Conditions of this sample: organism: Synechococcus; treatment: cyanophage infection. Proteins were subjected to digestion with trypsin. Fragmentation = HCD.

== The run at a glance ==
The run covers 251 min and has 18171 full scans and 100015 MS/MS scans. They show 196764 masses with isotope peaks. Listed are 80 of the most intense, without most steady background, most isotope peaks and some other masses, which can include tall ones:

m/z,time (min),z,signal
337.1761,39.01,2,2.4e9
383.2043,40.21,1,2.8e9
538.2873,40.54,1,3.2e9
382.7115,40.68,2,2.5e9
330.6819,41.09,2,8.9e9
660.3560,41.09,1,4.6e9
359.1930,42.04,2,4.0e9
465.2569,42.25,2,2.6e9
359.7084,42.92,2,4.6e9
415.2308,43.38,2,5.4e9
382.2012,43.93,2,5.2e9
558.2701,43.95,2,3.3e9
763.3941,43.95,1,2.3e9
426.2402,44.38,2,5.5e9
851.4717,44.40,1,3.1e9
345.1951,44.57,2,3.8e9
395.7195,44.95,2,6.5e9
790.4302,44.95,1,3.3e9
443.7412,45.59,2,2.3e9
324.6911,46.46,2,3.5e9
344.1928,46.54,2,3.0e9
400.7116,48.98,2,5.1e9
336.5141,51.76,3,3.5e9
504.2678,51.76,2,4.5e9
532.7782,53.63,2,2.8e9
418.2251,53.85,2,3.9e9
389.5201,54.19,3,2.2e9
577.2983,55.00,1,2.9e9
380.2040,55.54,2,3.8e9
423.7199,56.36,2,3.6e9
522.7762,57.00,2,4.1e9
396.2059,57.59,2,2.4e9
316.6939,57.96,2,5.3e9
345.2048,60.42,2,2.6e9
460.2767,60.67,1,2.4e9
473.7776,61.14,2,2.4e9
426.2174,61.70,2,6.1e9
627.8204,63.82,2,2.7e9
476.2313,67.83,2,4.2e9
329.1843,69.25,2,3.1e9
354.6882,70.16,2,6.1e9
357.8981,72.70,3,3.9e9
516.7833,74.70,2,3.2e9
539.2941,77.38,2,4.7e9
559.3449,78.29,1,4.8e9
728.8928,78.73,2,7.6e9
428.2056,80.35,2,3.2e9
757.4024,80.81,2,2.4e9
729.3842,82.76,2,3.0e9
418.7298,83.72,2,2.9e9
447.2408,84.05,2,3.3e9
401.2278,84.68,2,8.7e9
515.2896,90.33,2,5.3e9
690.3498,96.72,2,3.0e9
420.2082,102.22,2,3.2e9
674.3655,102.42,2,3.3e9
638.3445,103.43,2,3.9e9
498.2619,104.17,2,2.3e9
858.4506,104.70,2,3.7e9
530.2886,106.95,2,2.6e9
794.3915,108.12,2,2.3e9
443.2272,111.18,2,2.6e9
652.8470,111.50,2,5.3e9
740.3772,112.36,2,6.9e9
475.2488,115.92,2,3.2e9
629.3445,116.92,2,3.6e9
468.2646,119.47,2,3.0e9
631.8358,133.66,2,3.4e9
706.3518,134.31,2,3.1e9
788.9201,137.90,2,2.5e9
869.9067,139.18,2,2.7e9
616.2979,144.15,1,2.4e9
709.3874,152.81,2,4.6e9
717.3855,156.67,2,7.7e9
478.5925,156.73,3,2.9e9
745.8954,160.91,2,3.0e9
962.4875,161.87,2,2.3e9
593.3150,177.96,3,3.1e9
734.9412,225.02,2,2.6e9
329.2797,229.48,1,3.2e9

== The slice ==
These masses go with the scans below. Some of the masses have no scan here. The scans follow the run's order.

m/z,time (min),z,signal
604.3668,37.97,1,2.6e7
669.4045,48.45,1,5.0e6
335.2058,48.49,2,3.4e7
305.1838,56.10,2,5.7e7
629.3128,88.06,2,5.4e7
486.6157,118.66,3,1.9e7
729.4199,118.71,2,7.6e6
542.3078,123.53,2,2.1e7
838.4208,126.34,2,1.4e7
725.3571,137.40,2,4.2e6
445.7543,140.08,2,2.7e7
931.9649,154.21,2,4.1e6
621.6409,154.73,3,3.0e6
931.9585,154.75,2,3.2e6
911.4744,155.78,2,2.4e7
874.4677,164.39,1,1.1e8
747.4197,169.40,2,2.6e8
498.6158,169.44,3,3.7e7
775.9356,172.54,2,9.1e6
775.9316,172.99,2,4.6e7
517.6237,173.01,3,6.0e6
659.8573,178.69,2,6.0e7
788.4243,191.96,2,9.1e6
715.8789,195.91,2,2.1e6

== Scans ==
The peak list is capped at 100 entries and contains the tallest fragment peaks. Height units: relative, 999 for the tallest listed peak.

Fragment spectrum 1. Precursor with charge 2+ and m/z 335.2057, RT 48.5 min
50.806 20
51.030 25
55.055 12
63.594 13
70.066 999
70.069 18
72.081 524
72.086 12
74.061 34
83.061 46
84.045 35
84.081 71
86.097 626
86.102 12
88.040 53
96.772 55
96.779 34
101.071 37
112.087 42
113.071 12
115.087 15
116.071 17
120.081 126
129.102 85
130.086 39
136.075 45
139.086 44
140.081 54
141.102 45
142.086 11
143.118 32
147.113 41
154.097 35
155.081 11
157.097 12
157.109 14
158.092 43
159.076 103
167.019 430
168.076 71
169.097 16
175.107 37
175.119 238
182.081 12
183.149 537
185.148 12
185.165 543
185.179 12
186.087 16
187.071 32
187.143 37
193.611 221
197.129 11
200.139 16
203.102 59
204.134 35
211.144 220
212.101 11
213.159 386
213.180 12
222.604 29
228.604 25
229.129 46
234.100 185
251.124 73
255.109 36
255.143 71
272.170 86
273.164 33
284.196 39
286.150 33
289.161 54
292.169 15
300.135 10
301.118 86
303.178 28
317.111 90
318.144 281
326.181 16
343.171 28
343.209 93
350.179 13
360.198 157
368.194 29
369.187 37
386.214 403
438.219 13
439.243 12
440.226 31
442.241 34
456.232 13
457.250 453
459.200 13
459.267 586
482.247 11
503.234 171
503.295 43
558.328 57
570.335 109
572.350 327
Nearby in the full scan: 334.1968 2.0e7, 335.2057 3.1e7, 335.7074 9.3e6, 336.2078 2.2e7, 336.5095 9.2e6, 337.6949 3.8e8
Fragment annotation: 175.119 is y1 +R; 289.161 is y3 +GG; 386.214 is y4 +P; 193.611 is y4²⁺; 457.250 is y5 +A; 229.129 is y5²⁺; 570.335 is y6 +L; 213.159 is b2 +VL; 284.196 is b3 +A; 157.109 is y1-H2O; 158.092 is y1-NH3; 369.187 is y4-NH3; 440.226 is y5-NH3; 185.165 is a2; 141.102 is internal AP-CO; 155.081 is internal PG; 169.097 is internal AP; 212.101 is internal PGG; 70.066 is imm(P); 72.081 is imm(V); 86.097 is imm(L/I); 112.087 is imm(R-NH3)
First choice: VLAPGGR
Reliability: probable, 95%

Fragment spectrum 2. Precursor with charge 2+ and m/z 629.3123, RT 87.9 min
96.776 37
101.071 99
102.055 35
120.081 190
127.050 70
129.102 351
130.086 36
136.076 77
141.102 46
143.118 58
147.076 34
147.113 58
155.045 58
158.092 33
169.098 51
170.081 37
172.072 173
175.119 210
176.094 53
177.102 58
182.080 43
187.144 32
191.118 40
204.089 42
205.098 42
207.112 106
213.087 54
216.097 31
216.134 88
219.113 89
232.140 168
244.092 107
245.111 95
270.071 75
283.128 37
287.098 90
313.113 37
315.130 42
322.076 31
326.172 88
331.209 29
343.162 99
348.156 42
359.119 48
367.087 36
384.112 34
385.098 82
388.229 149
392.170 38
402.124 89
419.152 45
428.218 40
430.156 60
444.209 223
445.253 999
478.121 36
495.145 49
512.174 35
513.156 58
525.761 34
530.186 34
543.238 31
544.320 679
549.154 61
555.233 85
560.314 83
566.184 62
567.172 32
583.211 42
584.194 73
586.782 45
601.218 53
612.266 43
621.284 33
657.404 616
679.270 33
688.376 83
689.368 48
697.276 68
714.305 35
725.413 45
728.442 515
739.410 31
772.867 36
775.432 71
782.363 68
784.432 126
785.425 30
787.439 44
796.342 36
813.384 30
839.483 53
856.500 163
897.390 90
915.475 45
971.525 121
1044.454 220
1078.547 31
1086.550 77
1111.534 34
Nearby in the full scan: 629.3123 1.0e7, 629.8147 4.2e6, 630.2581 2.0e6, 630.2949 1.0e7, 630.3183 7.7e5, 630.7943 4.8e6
Fragment annotation: 175.119 is y1 +R; 232.140 is y2 +G; 331.209 is y3 +V; 388.229 is y4 +G; 445.253 is y5 +G; 544.320 is y6 +V; 657.404 is y7 +L; 728.442 is y8 +A; 856.500 is y9 +Q; 971.525 is y10 +D; 1086.550 is y11 +D; 172.072 is b2 +GN; 287.098 is b3 +D; 402.124 is b4 +D; 530.186 is b5 +Q; 601.218 is b6 +A; 714.305 is b7 +L; 158.092 is y1-NH3; 155.045 is b2-NH3; 270.071 is b3-NH3; 384.112 is b4-H2O; 385.098 is b4-NH3; 512.174 is b5-H2O; 513.156 is b5-NH3; 583.211 is b6-H2O; 584.194 is b6-NH3; 697.276 is b7-NH3; 796.342 is b8-NH3; 216.097 is internal DQ-CO; 244.092 is internal DQ; 315.130 is internal DQA; 359.119 is internal DDQ; 430.156 is internal DDQA; 101.071 is imm(Q)
First choice: GNDDQALVGGVGR
Reliability: secure, 99%

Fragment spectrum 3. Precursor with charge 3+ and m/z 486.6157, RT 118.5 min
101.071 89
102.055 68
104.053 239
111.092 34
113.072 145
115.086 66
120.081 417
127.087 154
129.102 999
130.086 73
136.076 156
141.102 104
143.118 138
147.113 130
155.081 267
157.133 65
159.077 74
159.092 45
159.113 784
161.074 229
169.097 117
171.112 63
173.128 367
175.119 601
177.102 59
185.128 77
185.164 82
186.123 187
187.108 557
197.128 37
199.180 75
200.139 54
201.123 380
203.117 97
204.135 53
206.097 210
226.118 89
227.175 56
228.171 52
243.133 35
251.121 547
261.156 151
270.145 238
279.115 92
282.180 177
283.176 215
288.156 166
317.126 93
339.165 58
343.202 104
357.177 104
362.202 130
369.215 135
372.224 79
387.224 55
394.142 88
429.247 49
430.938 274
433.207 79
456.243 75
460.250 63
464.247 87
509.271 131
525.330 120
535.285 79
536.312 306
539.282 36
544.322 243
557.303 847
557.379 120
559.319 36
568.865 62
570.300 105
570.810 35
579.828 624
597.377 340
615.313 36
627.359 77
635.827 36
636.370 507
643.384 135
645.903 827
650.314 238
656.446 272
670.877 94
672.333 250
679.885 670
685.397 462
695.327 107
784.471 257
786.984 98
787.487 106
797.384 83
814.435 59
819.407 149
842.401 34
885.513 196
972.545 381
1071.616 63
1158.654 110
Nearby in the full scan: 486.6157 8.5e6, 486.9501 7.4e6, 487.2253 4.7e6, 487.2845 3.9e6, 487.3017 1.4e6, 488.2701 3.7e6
Fragment annotation: 175.119 is y1 +R; 460.250 is y4 +LGD; 557.303 is y5 +P; 685.397 is y6 +K; 343.202 is y6²⁺; 784.471 is y7 +V; 885.513 is y8 +T; 972.545 is y9 +S; 1071.616 is y10 +V; 536.312 is y10²⁺; 1158.654 is y11 +S; 579.828 is y11²⁺; 636.370 is y12²⁺ +L; 679.885 is y13²⁺ +S; 187.108 is b2 +VS; 387.224 is b4 +LS; 627.359 is y12-H2O²⁺; 670.877 is y13-H2O²⁺; 169.097 is b2-H2O; 282.180 is b3-H2O; 369.215 is b4-H2O; 159.113 is a2; 270.145 is internal SLS-H2O; 288.156 is internal SLS
First choice: VSLSVSTVKPLGDR
Reliability: secure, 99%

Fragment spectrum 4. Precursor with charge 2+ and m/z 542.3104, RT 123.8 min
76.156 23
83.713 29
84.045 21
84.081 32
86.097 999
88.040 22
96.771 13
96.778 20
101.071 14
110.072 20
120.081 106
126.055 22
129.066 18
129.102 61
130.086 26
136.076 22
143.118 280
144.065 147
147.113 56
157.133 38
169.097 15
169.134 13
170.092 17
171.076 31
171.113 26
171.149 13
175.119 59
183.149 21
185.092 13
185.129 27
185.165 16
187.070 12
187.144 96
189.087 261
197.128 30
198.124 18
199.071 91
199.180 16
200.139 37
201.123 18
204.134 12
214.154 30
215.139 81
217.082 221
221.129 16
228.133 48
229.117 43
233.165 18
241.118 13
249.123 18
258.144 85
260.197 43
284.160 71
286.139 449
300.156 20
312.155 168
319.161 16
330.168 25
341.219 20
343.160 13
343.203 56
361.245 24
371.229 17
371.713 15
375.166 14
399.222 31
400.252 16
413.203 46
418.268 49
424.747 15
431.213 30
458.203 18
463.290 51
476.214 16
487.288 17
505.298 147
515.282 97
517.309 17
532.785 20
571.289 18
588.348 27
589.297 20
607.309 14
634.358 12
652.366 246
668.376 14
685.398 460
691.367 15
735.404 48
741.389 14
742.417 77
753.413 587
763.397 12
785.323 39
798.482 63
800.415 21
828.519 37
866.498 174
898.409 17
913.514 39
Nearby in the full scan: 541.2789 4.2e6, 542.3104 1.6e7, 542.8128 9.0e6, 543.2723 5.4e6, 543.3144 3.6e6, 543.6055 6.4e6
Fragment annotation: 175.119 is y1 +R; 517.309 is y5; 588.348 is y6 +A; 685.398 is y7 +P; 343.203 is y7²⁺; 798.482 is y8 +I; 913.514 is y9 +D; 171.113 is b1 +[Carbamidomethyl]-L; 286.139 is b2 +D; 399.222 is b3 +I; 668.376 is y7-NH3; 143.118 is a1; 258.144 is a2; 371.229 is a3; 86.097 is imm(L/I); 88.040 is imm(D)
First choice: [Carbamidomethyl]-LDIPAGTAIR
Reliability: probable, 85%

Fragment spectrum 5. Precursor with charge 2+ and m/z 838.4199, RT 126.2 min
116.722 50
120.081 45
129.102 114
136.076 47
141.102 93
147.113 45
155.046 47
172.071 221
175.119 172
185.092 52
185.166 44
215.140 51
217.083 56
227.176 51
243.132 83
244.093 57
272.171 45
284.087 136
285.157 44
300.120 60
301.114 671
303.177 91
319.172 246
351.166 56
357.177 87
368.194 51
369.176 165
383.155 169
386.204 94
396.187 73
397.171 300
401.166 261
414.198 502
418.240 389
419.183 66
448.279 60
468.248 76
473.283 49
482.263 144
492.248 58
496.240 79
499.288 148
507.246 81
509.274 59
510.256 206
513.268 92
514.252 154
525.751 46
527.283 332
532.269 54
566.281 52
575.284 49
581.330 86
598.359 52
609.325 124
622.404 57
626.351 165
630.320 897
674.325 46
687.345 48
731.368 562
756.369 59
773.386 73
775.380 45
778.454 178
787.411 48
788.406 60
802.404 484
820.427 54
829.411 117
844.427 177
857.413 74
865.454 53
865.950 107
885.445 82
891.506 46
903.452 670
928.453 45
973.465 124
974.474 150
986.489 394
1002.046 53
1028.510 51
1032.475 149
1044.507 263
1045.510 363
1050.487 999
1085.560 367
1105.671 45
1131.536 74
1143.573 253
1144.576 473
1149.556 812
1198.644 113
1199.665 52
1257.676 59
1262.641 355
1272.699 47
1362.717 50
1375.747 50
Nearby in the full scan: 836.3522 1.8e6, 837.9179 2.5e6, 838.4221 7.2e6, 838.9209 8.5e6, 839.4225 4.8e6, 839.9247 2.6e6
Fragment annotation: 175.119 is y1 +R; 319.172 is y3 +GS; 418.240 is y4 +V; 630.320 is y6 +PD; 731.368 is y7 +T; 802.404 is y8 +A; 903.452 is y9 +T; 1050.487 is y10 +M[Oxidation]; 525.751 is y10²⁺; 1149.556 is y11 +V; 575.284 is y11²⁺; 1262.641 is y12 +L; 172.071 is b2 +GN; 301.114 is b3 +E; 414.198 is b4 +L; 527.283 is b5 +L; 626.351 is b6 +V; 773.386 is b7 +M[Oxidation]; 1143.573 is b11; 885.445 is y9-H2O; 986.489 is y10-CH4SO; 1032.475 is y10-H2O; 1085.560 is y11-CH4SO; 1131.536 is y11-H2O; 566.281 is y11-H2O²⁺; 1198.644 is y12-CH4SO; 155.046 is b2-NH3; 284.087 is b3-NH3; 396.187 is b4-H2O; 397.171 is b4-NH3; 509.274 is b5-H2O; 510.256 is b5-NH3; 609.325 is b6-NH3; 857.413 is b8-NH3; 1028.510 is b10-H2O; 386.204 is a4; 499.288 is a5; 598.359 is a6; 829.411 is precursor-H2O²⁺; 215.140 is internal EL-CO; 227.176 is internal LL; 243.132 is internal EL; 244.093 is internal NE; 357.177 is internal NEL; 369.176 is internal PDVG
First choice: GNELLVM[Oxidation]TATPDVGSR
Reliability: secure, 99%
Apparently also in the isolation window: DTTTIVAEGNEAAVGAR (2+, m/z 837.92): 217.083 is b2; 303.177 is y3; 473.283 is y5; 787.411 is y8; 844.427 is y9; 973.465 is y10; 1044.507 is y11

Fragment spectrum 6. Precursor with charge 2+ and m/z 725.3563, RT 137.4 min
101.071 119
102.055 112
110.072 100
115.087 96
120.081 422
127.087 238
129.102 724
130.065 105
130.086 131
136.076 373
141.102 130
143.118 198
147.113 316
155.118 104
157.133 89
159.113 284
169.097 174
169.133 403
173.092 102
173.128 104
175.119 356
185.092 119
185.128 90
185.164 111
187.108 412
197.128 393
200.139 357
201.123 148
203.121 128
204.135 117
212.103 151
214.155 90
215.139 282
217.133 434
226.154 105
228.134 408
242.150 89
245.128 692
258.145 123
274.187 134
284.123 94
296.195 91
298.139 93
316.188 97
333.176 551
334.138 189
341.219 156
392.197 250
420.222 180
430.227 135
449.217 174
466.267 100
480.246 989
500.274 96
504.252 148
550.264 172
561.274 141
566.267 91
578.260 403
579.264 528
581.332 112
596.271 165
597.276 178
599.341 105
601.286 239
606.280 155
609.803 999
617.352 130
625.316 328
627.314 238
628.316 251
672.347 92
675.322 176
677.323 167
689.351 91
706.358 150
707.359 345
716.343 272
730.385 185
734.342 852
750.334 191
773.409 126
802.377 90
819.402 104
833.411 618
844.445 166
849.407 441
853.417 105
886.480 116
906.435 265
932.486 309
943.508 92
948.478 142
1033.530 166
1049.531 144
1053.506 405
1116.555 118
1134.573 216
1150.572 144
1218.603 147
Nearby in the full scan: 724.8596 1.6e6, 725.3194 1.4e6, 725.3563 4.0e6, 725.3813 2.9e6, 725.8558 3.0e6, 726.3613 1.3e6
Fragment annotation: 175.119 is y1 +R; 617.352 is y5; 819.402 is y7 +SD; 906.435 is y8 +S; 1053.506 is y9 +F; 625.316 is y11²⁺ +PV; 298.139 is b3 +AEP; 599.341 is y5-H2O; 802.377 is y7-NH3; 1134.573 is y10-H2O; 173.092 is a2; 716.343 is precursor-H2O²⁺; 102.055 is imm(E); 120.081 is imm(F)
First choice: AEPVFSSDTPMIR
Reliability: probable, 90%

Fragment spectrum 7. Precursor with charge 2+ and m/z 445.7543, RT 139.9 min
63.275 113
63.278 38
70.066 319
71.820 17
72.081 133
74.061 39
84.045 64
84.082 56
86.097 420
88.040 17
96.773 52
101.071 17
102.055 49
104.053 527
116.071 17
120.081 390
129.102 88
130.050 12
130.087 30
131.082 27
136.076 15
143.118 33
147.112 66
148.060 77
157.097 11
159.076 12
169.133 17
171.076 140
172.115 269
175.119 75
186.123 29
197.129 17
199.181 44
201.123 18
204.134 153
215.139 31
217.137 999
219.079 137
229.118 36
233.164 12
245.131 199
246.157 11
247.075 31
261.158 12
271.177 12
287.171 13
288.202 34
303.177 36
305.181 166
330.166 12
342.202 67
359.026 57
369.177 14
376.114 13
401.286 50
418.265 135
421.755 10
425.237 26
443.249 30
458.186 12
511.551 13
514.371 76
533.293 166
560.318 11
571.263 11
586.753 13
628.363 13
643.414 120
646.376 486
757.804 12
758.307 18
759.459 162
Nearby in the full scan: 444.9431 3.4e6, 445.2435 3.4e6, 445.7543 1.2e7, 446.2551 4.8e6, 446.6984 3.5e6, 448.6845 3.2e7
Fragment annotation: 147.112 is y1 +K; 204.134 is y2 +G; 305.181 is y3 +T; 418.265 is y4 +L; 533.293 is y5 +D; 646.376 is y6 +L; 759.459 is y7 +L; 245.131 is b2 +ML; 129.102 is y1-H2O; 130.087 is y1-NH3; 186.123 is y2-H2O; 287.171 is y3-H2O; 201.123 is y4-NH3²⁺; 628.363 is y6-H2O; 217.137 is a2; 131.082 is internal TG-CO; 159.076 is internal TG; 197.129 is internal LT-H2O; 215.139 is internal LT; 229.118 is internal LD; 330.166 is internal DLT; 342.202 is internal LLD; 443.249 is internal LDLT; 74.061 is imm(T); 84.082 is imm(K-NH3); 86.097 is imm(L/I); 88.040 is imm(D); 104.053 is imm(M)
First choice: MLLDLTGK
Reliability: secure, 99%

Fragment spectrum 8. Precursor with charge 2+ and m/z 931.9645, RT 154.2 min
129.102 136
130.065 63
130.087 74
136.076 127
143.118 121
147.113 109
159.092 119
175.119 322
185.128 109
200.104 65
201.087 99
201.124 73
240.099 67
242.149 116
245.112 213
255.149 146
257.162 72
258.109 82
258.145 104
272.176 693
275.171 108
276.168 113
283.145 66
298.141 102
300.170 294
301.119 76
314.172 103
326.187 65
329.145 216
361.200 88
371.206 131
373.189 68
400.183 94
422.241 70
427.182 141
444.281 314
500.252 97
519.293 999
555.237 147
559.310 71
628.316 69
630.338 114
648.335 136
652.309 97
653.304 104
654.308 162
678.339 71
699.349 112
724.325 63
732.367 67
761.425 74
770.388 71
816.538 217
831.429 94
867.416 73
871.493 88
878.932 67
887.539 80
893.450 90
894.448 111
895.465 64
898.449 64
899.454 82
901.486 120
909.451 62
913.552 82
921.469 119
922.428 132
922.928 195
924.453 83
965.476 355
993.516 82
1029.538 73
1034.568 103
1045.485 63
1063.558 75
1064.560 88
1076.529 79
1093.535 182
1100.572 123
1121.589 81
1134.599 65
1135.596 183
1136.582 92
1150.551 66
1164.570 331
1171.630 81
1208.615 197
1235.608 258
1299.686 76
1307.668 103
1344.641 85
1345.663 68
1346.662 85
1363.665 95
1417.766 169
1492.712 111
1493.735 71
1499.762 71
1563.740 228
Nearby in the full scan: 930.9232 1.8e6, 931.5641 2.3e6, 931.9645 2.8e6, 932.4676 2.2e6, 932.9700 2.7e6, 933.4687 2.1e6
Fragment annotation: 147.113 is y1 +K; 275.171 is y2 +Q; 422.241 is y3 +F; 519.293 is y4 +P; 648.335 is y5 +E; 761.425 is y6 +L; 965.476 is y8 +GM[Oxidation]; 1093.535 is y9 +Q; 1164.570 is y10 +A; 1235.608 is y11 +A; 1363.665 is y12 +Q; 1492.712 is y13 +E; 1563.740 is y14 +A; 300.170 is b2 +WI; 371.206 is b3 +A; 500.252 is b4 +E; 628.316 is b5 +Q; 699.349 is b6 +A; 770.388 is b7 +A; 898.449 is b8 +Q; 1344.641 is b12; 129.102 is y1-H2O; 130.087 is y1-NH3; 257.162 is y2-H2O; 258.145 is y2-NH3; 1029.538 is y9-CH4SO; 1100.572 is y10-CH4SO; 1345.663 is y12-H2O; 1346.662 is y12-NH3; 272.176 is a2; 185.128 is internal IA; 200.104 is internal QA; 201.087 is internal AE; 240.099 is internal EQ-H2O; 258.109 is internal EQ; 314.172 is internal IAE; 329.145 is internal AEQ; 373.189 is internal PFQ; 400.183 is internal AEQA; 159.092 is imm(W)
First choice: WIAEQAAQGM[Oxidation]LEPFQK
Reliability: probable, 90%

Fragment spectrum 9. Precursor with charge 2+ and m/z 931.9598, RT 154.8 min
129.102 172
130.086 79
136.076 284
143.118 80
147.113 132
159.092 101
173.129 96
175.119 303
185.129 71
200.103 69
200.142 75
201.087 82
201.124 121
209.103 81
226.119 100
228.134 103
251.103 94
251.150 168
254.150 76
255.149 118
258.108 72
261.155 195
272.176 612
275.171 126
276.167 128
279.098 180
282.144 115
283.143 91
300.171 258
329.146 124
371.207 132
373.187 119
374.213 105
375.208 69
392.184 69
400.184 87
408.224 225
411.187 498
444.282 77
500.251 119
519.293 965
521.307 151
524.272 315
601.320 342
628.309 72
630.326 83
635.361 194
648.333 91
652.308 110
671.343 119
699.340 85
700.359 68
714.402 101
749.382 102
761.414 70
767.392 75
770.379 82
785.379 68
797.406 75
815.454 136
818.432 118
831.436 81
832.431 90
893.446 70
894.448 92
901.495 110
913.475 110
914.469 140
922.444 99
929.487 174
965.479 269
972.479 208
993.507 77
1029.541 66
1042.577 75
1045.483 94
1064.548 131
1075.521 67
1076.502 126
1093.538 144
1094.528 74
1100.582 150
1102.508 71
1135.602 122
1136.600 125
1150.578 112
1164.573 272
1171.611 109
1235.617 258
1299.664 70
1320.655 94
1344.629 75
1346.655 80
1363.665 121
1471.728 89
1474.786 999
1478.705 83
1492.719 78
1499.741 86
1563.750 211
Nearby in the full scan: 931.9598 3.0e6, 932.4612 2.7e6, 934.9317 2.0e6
The same precursor as scan 8. Shared peaks include that scan's y6, y8, y9, y10, y11, y12, y13 and y14.
Fragment annotation: 147.113 is y1 +K; 275.171 is y2 +Q; 519.293 is y4 +PF; 648.333 is y5 +E; 761.414 is y6 +L; 965.479 is y8 +GM[Oxidation]; 1093.538 is y9 +Q; 1164.573 is y10 +A; 1235.617 is y11 +A; 1363.665 is y12 +Q; 1492.719 is y13 +E; 1563.750 is y14 +A; 300.171 is b2 +WI; 371.207 is b3 +A; 500.251 is b4 +E; 628.309 is b5 +Q; 699.340 is b6 +A; 770.379 is b7 +A; 1102.508 is b10 +QGM[Oxidation]; 1344.629 is b12 +LE; 129.102 is y1-H2O; 130.086 is y1-NH3; 630.326 is y5-H2O; 1029.541 is y9-CH4SO; 1075.521 is y9-H2O; 1076.502 is y9-NH3; 1171.611 is y11-CH4SO; 1299.664 is y12-CH4SO; 1346.655 is y12-NH3; 1499.741 is y14-CH4SO; 272.176 is a2; 329.146 is internal AEQ; 373.187 is internal PFQ; 400.184 is internal AEQA; 159.092 is imm(W)
First choice: WIAEQAAQGM[Oxidation]LEPFQK
Reliability: secure, 99%

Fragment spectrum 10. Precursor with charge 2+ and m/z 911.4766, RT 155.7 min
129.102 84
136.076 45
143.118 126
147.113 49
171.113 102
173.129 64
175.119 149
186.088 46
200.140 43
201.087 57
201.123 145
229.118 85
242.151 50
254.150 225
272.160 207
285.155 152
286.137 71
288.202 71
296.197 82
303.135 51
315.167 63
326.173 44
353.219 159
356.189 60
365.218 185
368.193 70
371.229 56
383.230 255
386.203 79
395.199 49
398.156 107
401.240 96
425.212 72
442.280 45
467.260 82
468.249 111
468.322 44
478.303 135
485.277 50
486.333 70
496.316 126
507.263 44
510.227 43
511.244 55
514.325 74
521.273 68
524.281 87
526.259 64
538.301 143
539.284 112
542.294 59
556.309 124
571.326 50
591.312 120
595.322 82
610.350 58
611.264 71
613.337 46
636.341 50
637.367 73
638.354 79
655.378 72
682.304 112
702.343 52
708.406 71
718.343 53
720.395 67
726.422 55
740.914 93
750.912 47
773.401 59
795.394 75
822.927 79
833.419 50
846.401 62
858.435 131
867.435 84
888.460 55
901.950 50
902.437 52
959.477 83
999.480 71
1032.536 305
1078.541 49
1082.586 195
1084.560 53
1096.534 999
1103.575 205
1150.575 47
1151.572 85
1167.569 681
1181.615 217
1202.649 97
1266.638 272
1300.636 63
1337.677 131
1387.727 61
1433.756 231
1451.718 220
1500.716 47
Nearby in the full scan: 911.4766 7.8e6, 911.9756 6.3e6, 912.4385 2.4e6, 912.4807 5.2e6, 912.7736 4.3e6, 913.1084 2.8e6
Fragment annotation: 147.113 is y1 +K; 395.199 is y3 +M[Oxidation]T; 510.227 is y4 +D; 611.264 is y5 +T; 682.304 is y6 +A; 795.394 is y7 +I; 999.480 is y9 +GF; 1096.534 is y10 +P; 1167.569 is y11 +A; 1266.638 is y12 +V; 1337.677 is y13 +A; 1451.718 is y14 +N; 171.113 is b2 +GI; 272.160 is b3 +T; 371.229 is b4 +V; 485.277 is b5 +N; 556.309 is b6 +A; 655.378 is b7 +V; 726.422 is b8 +A; 129.102 is y1-H2O; 1032.536 is y10-CH4SO; 1103.575 is y11-CH4SO; 1202.649 is y12-CH4SO; 1387.727 is y14-CH4SO; 254.150 is b3-H2O; 353.219 is b4-H2O; 467.260 is b5-H2O; 468.249 is b5-NH3; 538.301 is b6-H2O; 539.284 is b6-NH3; 637.367 is b7-H2O; 638.354 is b7-NH3; 708.406 is b8-H2O; 143.118 is a2; 173.129 is internal TV-CO; 186.088 is internal NA; 201.123 is internal TV; 242.151 is internal AVA; 285.155 is internal VNA; 315.167 is internal TVN; 386.203 is internal TVNA
First choice: GITVNAVAPGFIATDM[Oxidation]TK
Reliability: secure, 99%

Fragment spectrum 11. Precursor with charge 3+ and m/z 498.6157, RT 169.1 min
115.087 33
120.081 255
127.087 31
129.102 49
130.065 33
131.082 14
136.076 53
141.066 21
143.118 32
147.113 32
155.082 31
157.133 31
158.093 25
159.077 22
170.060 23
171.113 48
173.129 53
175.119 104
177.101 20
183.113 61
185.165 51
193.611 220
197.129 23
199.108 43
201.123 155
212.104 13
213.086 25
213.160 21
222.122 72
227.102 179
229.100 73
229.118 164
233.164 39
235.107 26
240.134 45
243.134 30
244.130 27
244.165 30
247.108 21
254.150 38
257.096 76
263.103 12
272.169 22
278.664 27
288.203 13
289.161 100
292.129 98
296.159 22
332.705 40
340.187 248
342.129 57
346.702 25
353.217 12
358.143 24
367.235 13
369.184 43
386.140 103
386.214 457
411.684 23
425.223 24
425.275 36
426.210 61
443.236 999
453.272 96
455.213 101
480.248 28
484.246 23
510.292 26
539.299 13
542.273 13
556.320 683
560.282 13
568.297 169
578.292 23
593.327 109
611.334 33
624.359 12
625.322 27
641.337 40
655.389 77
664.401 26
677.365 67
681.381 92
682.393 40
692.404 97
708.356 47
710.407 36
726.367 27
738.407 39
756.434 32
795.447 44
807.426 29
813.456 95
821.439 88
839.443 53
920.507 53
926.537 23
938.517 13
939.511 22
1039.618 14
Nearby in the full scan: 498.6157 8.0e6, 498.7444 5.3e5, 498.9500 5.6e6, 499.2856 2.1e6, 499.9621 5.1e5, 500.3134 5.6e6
Fragment annotation: 175.119 is y1 +R; 289.161 is y3 +GG; 386.214 is y4 +P; 193.611 is y4²⁺; 443.236 is y5 +G; 222.122 is y5²⁺; 556.320 is y6 +I; 278.664 is y6²⁺; 655.389 is y7 +V; 756.434 is y8 +T; 813.456 is y9 +G; 926.537 is y10 +I; 1039.618 is y11 +L; 229.118 is b2 +ID; 455.213 is b4 +PE; 568.297 is b5 +L; 681.381 is b6 +I; 738.407 is b7 +G; 839.443 is b8 +T; 938.517 is b9 +V; 158.093 is y1-NH3; 369.184 is y4-NH3; 426.210 is y5-NH3; 795.447 is y9-H2O; 624.359 is y13-H2O²⁺; 821.439 is b8-H2O; 920.507 is b9-H2O; 201.123 is a2; 710.407 is a7; 127.087 is internal GP-CO; 131.082 is internal GT-CO; 141.066 is internal GT-H2O; 143.118 is internal IG-CO; 155.082 is internal GP; 159.077 is internal GT; 171.113 is internal IG; 185.165 is internal VI-CO; 199.108 is internal PE-CO; 212.104 is internal GPG; 213.086 is internal DP; 213.160 is internal VI; 227.102 is internal PE; 243.134 is internal EL; 340.187 is internal PEL; 342.129 is internal DPE; 367.235 is internal VIGP; 453.272 is internal PELI; 510.292 is internal PELIG
First choice: IDPELIGTVIGPGGR
Reliability: secure, 99%

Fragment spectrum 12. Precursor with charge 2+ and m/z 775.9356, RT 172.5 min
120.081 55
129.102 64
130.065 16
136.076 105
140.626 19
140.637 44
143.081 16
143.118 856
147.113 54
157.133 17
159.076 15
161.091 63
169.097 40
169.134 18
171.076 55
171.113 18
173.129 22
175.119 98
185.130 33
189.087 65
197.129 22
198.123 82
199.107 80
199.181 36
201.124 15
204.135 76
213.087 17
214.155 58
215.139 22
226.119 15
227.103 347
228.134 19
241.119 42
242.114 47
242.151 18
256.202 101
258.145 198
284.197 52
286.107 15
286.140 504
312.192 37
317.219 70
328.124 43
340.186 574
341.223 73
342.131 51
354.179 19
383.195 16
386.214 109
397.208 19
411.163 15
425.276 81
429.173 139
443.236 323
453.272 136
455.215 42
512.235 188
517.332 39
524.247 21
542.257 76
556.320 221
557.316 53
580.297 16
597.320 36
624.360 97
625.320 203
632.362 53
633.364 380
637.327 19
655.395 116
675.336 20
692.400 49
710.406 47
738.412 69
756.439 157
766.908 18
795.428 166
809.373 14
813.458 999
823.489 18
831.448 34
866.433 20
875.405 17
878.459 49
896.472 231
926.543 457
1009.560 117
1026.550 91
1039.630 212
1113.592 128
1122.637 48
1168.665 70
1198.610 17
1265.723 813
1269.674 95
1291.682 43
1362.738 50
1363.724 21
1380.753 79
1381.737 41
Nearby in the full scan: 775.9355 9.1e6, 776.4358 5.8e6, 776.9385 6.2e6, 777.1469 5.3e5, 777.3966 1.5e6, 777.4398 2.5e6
Relative to scan 11, the neutral mass is about 57.03 Da heavier. Recurring here: that scan's y4, y5, y6, y7, y8, y9, y10 and y11. Shifted by that mass: that scan's b4 to 512.235, b5 to 625.320, b6 to 738.412, b7 to 795.428, b8 to 896.472.
Fragment annotation: 175.119 is y1 +R; 386.214 is y4 +PGG; 443.236 is y5 +G; 556.320 is y6 +I; 655.395 is y7 +V; 756.439 is y8 +T; 813.458 is y9 +G; 926.543 is y10 +I; 1039.630 is y11 +L; 1168.665 is y12 +E; 1265.723 is y13 +P; 633.364 is y13²⁺; 1380.753 is y14 +D; 171.113 is b1 +[Carbamidomethyl]-I; 286.140 is b2 +D; 383.195 is b3 +P; 512.235 is b4 +E; 625.320 is b5 +L; 738.412 is b6 +I; 795.428 is b7 +G; 896.472 is b8 +T; 624.360 is y13-H2O²⁺; 1362.738 is y14-H2O; 1363.724 is y14-NH3; 878.459 is b8-H2O; 143.118 is a1; 258.145 is a2; 710.406 is a6; 159.076 is internal GT; 173.129 is internal TV-CO; 199.107 is internal PE-CO; 201.124 is internal TV; 213.087 is internal DP; 227.103 is internal PE; 284.197 is internal LIG; 340.186 is internal PEL; 342.131 is internal DPE; 453.272 is internal PELI; 455.215 is internal DPEL
First choice: [Carbamidomethyl]-IDPELIGTVIGPGGR
Reliability: probable, 90%

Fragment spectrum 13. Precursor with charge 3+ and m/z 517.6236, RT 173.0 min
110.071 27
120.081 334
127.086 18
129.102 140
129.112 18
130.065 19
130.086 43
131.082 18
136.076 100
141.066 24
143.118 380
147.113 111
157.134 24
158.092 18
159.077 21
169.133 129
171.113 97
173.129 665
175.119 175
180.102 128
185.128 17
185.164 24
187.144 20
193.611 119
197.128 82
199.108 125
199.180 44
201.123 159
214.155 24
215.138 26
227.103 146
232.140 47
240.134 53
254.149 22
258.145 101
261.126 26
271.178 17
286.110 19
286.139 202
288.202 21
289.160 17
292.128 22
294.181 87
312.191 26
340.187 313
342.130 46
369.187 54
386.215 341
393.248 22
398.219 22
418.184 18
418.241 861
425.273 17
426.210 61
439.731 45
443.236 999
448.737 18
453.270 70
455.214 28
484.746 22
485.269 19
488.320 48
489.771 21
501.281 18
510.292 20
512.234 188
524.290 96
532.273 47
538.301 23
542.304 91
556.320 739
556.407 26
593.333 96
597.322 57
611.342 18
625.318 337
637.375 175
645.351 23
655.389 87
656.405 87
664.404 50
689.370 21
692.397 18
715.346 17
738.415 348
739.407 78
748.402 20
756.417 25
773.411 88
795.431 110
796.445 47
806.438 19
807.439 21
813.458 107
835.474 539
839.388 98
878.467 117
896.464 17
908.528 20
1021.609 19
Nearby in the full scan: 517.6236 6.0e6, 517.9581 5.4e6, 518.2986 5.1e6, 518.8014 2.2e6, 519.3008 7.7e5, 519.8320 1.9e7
Same neutral mass as scan 12, in a different charge state and at about the same time. The peaks in common include scan 12's b7, b8, y1, y4, y5, y6, y7 and y9.
Fragment annotation: 175.119 is y1 +R; 232.140 is y2 +G; 289.160 is y3 +G; 386.215 is y4 +P; 193.611 is y4²⁺; 443.236 is y5 +G; 556.320 is y6 +I; 655.389 is y7 +V; 813.458 is y9 +GT; 171.113 is b1 +[Carbamidomethyl]-I; 286.139 is b2 +D; 512.234 is b4 +PE; 625.318 is b5 +L; 795.431 is b7 +IG; 896.464 is b8 +T; 158.092 is y1-NH3; 369.187 is y4-NH3; 426.210 is y5-NH3; 739.407 is y8-NH3; 908.528 is y10-H2O; 1021.609 is y11-H2O; 878.467 is b8-H2O; 143.118 is a1; 258.145 is a2; 597.322 is a5; 131.082 is internal GT-CO; 141.066 is internal GT-H2O; 159.077 is internal GT; 173.129 is internal TV-CO; 199.108 is internal PE-CO; 201.123 is internal TV; 227.103 is internal PE; 340.187 is internal PEL; 342.130 is internal DPE; 453.270 is internal PELI; 455.214 is internal DPEL; 510.292 is internal PELIG; 611.342 is internal PELIGT
First choice: [Carbamidomethyl]-IDPELIGTVIGPGGR
Reliability: probable, 90%

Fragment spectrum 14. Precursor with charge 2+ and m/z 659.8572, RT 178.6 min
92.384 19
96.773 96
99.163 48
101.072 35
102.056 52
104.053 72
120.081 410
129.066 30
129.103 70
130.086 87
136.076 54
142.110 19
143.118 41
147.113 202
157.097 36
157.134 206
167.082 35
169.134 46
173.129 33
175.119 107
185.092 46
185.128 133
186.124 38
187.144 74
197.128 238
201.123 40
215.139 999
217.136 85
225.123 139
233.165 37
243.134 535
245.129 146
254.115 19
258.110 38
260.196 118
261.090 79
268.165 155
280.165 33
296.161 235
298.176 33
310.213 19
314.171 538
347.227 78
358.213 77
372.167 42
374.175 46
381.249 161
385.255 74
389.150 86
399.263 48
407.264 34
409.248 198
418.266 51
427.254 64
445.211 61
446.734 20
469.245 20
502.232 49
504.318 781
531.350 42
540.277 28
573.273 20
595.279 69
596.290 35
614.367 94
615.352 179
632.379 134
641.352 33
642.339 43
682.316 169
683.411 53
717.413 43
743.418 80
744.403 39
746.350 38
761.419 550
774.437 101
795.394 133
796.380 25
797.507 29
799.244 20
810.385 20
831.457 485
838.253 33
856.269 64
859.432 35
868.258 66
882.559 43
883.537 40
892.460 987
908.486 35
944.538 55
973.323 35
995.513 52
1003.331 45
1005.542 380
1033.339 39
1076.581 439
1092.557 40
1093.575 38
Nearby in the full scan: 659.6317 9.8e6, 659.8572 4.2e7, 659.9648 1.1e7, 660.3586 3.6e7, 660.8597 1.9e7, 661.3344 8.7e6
Fragment annotation: 147.113 is y1 +K; 260.196 is y2 +I; 407.264 is y3 +F; 504.318 is y4 +P; 632.379 is y5 +Q; 761.419 is y6 +E; 892.460 is y7 +M; 446.734 is y7²⁺; 1005.542 is y8 +L; 1076.581 is y9 +A; 243.134 is b2 +EL; 314.171 is b3 +A; 427.254 is b4 +L; 129.103 is y1-H2O; 130.086 is y1-NH3; 615.352 is y5-NH3; 225.123 is b2-H2O; 296.161 is b3-H2O; 409.248 is b4-H2O; 102.056 is a1; 215.139 is a2; 399.263 is a4; 157.134 is internal LA-CO; 185.128 is internal LA; 217.136 is internal PF-CO; 245.129 is internal PF; 258.110 is internal EQ; 261.090 is internal ME; 358.213 is internal PFI; 374.175 is internal LME; 389.150 is internal MEQ; 445.211 is internal ALME; 502.232 is internal LMEQ; 101.072 is imm(Q); 104.053 is imm(M); 120.081 is imm(F)
First choice: ELALMEQPFIK
Reliability: secure, 99%

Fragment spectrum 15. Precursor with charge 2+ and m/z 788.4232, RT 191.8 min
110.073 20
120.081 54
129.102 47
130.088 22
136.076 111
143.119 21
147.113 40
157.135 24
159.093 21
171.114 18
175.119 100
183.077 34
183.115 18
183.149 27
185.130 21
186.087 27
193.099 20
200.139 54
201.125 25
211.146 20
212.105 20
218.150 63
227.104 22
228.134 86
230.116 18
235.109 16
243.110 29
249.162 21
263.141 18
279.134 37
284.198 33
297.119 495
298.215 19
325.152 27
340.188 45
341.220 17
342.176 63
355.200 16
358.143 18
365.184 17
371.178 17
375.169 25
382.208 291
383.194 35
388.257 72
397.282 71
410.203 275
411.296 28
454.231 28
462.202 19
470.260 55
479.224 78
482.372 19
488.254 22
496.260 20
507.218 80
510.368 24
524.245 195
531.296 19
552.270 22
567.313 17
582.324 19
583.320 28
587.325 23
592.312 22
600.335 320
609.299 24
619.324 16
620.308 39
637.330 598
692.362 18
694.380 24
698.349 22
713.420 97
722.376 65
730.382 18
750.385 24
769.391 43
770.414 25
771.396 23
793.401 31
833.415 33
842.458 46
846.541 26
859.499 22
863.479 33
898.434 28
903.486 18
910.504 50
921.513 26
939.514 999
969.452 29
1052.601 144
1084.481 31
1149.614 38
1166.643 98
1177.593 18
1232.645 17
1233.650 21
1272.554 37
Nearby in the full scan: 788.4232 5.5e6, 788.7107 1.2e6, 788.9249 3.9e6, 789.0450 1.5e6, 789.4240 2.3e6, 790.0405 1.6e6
Fragment annotation: 147.113 is y1 +K; 218.150 is y2 +A; 388.257 is y4 +GI; 600.335 is y6 +PD; 713.420 is y7 +L; 842.458 is y8 +E; 939.514 is y9 +P; 470.260 is y9²⁺; 1052.601 is y10 +L; 1166.643 is y11 +N; 183.077 is b2 +[Gln->pyro-Glu]-QA; 297.119 is b3 +N; 410.203 is b4 +L; 524.245 is b5 +N; 637.330 is b6 +L; 129.102 is y1-H2O; 130.088 is y1-NH3; 200.139 is y2-H2O; 201.125 is y2-NH3; 582.324 is y6-H2O; 1149.614 is y11-NH3; 507.218 is b5-NH3; 619.324 is b6-H2O; 620.308 is b6-NH3; 382.208 is a4; 143.119 is internal GI-CO; 157.135 is internal IA-CO; 171.114 is internal GI; 183.149 is internal LP-CO; 185.130 is internal IA; 186.087 is internal AN; 211.146 is internal LP; 227.104 is internal PE; 228.134 is internal NL; 340.188 is internal LPE; 341.220 is internal LNL; 342.176 is internal NLN; 383.194 is internal LPDG; 454.231 is internal NLPE; 552.270 is internal PELPD
First choice: [Gln->pyro-Glu]-QANLNLPELPDGIAK
Reliability: secure, 99%

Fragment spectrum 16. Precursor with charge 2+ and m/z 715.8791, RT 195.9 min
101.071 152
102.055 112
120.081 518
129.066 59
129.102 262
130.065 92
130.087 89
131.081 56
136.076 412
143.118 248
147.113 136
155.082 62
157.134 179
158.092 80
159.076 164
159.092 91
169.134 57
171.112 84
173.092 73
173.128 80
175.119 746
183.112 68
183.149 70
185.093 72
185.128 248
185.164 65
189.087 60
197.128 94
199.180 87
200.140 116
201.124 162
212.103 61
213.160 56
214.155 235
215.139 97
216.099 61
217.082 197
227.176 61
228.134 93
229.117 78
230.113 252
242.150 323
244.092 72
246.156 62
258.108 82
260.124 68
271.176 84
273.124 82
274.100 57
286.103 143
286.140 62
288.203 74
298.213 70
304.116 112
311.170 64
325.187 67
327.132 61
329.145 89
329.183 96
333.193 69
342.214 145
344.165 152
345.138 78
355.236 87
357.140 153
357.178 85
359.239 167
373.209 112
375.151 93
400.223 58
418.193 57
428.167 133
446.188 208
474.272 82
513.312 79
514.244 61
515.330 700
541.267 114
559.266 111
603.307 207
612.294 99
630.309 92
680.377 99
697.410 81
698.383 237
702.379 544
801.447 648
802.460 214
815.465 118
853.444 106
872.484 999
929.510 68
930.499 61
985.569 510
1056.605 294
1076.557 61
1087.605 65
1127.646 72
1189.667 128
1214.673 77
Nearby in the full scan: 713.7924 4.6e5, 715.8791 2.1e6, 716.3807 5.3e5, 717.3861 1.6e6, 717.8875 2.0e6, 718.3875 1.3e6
Fragment annotation: 175.119 is y1 +R; 246.156 is y2 +A; 359.239 is y3 +L; 474.272 is y4 +D; 603.307 is y5 +E; 702.379 is y6 +V; 801.447 is y7 +V; 872.484 is y8 +A; 985.569 is y9 +L; 1056.605 is y10 +A; 1127.646 is y11 +A; 1214.673 is y12 +S; 217.082 is b2 +TD; 304.116 is b3 +S; 375.151 is b4 +A; 446.188 is b5 +A; 559.266 is b6 +L; 630.309 is b7 +A; 158.092 is y1-NH3; 342.214 is y3-NH3; 286.103 is b3-H2O; 357.140 is b4-H2O; 541.267 is b6-H2O; 612.294 is b7-H2O; 189.087 is a2; 418.193 is a5; 212.103 is internal SAA-H2O; 230.113 is internal SAA; 345.138 is internal DSAA; 355.236 is internal ALAV; 102.055 is imm(E)
First choice: TDSAALAVVEDLAR
Reliability: secure, 99%

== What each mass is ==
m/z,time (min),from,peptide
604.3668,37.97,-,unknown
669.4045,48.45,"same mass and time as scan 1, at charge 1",VLAPGGR
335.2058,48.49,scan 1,VLAPGGR
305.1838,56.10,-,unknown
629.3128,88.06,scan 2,GNDDQALVGGVGR
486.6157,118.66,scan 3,VSLSVSTVKPLGDR
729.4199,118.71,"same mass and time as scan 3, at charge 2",VSLSVSTVKPLGDR
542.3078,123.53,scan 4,[Carbamidomethyl]-LDIPAGTAIR
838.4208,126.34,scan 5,GNELLVM[Oxidation]TATPDVGSR
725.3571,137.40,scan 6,AEPVFSSDTPMIR
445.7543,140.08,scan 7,MLLDLTGK
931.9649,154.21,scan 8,WIAEQAAQGM[Oxidation]LEPFQK
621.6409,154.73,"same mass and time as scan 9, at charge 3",WIAEQAAQGM[Oxidation]LEPFQK
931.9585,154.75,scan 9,WIAEQAAQGM[Oxidation]LEPFQK
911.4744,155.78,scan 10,GITVNAVAPGFIATDM[Oxidation]TK
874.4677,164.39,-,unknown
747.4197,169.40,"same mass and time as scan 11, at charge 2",IDPELIGTVIGPGGR
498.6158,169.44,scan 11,IDPELIGTVIGPGGR
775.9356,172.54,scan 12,[Carbamidomethyl]-IDPELIGTVIGPGGR
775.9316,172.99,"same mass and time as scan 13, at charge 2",[Carbamidomethyl]-IDPELIGTVIGPGGR
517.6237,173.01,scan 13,[Carbamidomethyl]-IDPELIGTVIGPGGR
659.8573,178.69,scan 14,ELALMEQPFIK
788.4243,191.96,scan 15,[Gln->pyro-Glu]-QANLNLPELPDGIAK
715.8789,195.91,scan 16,TDSAALAVVEDLAR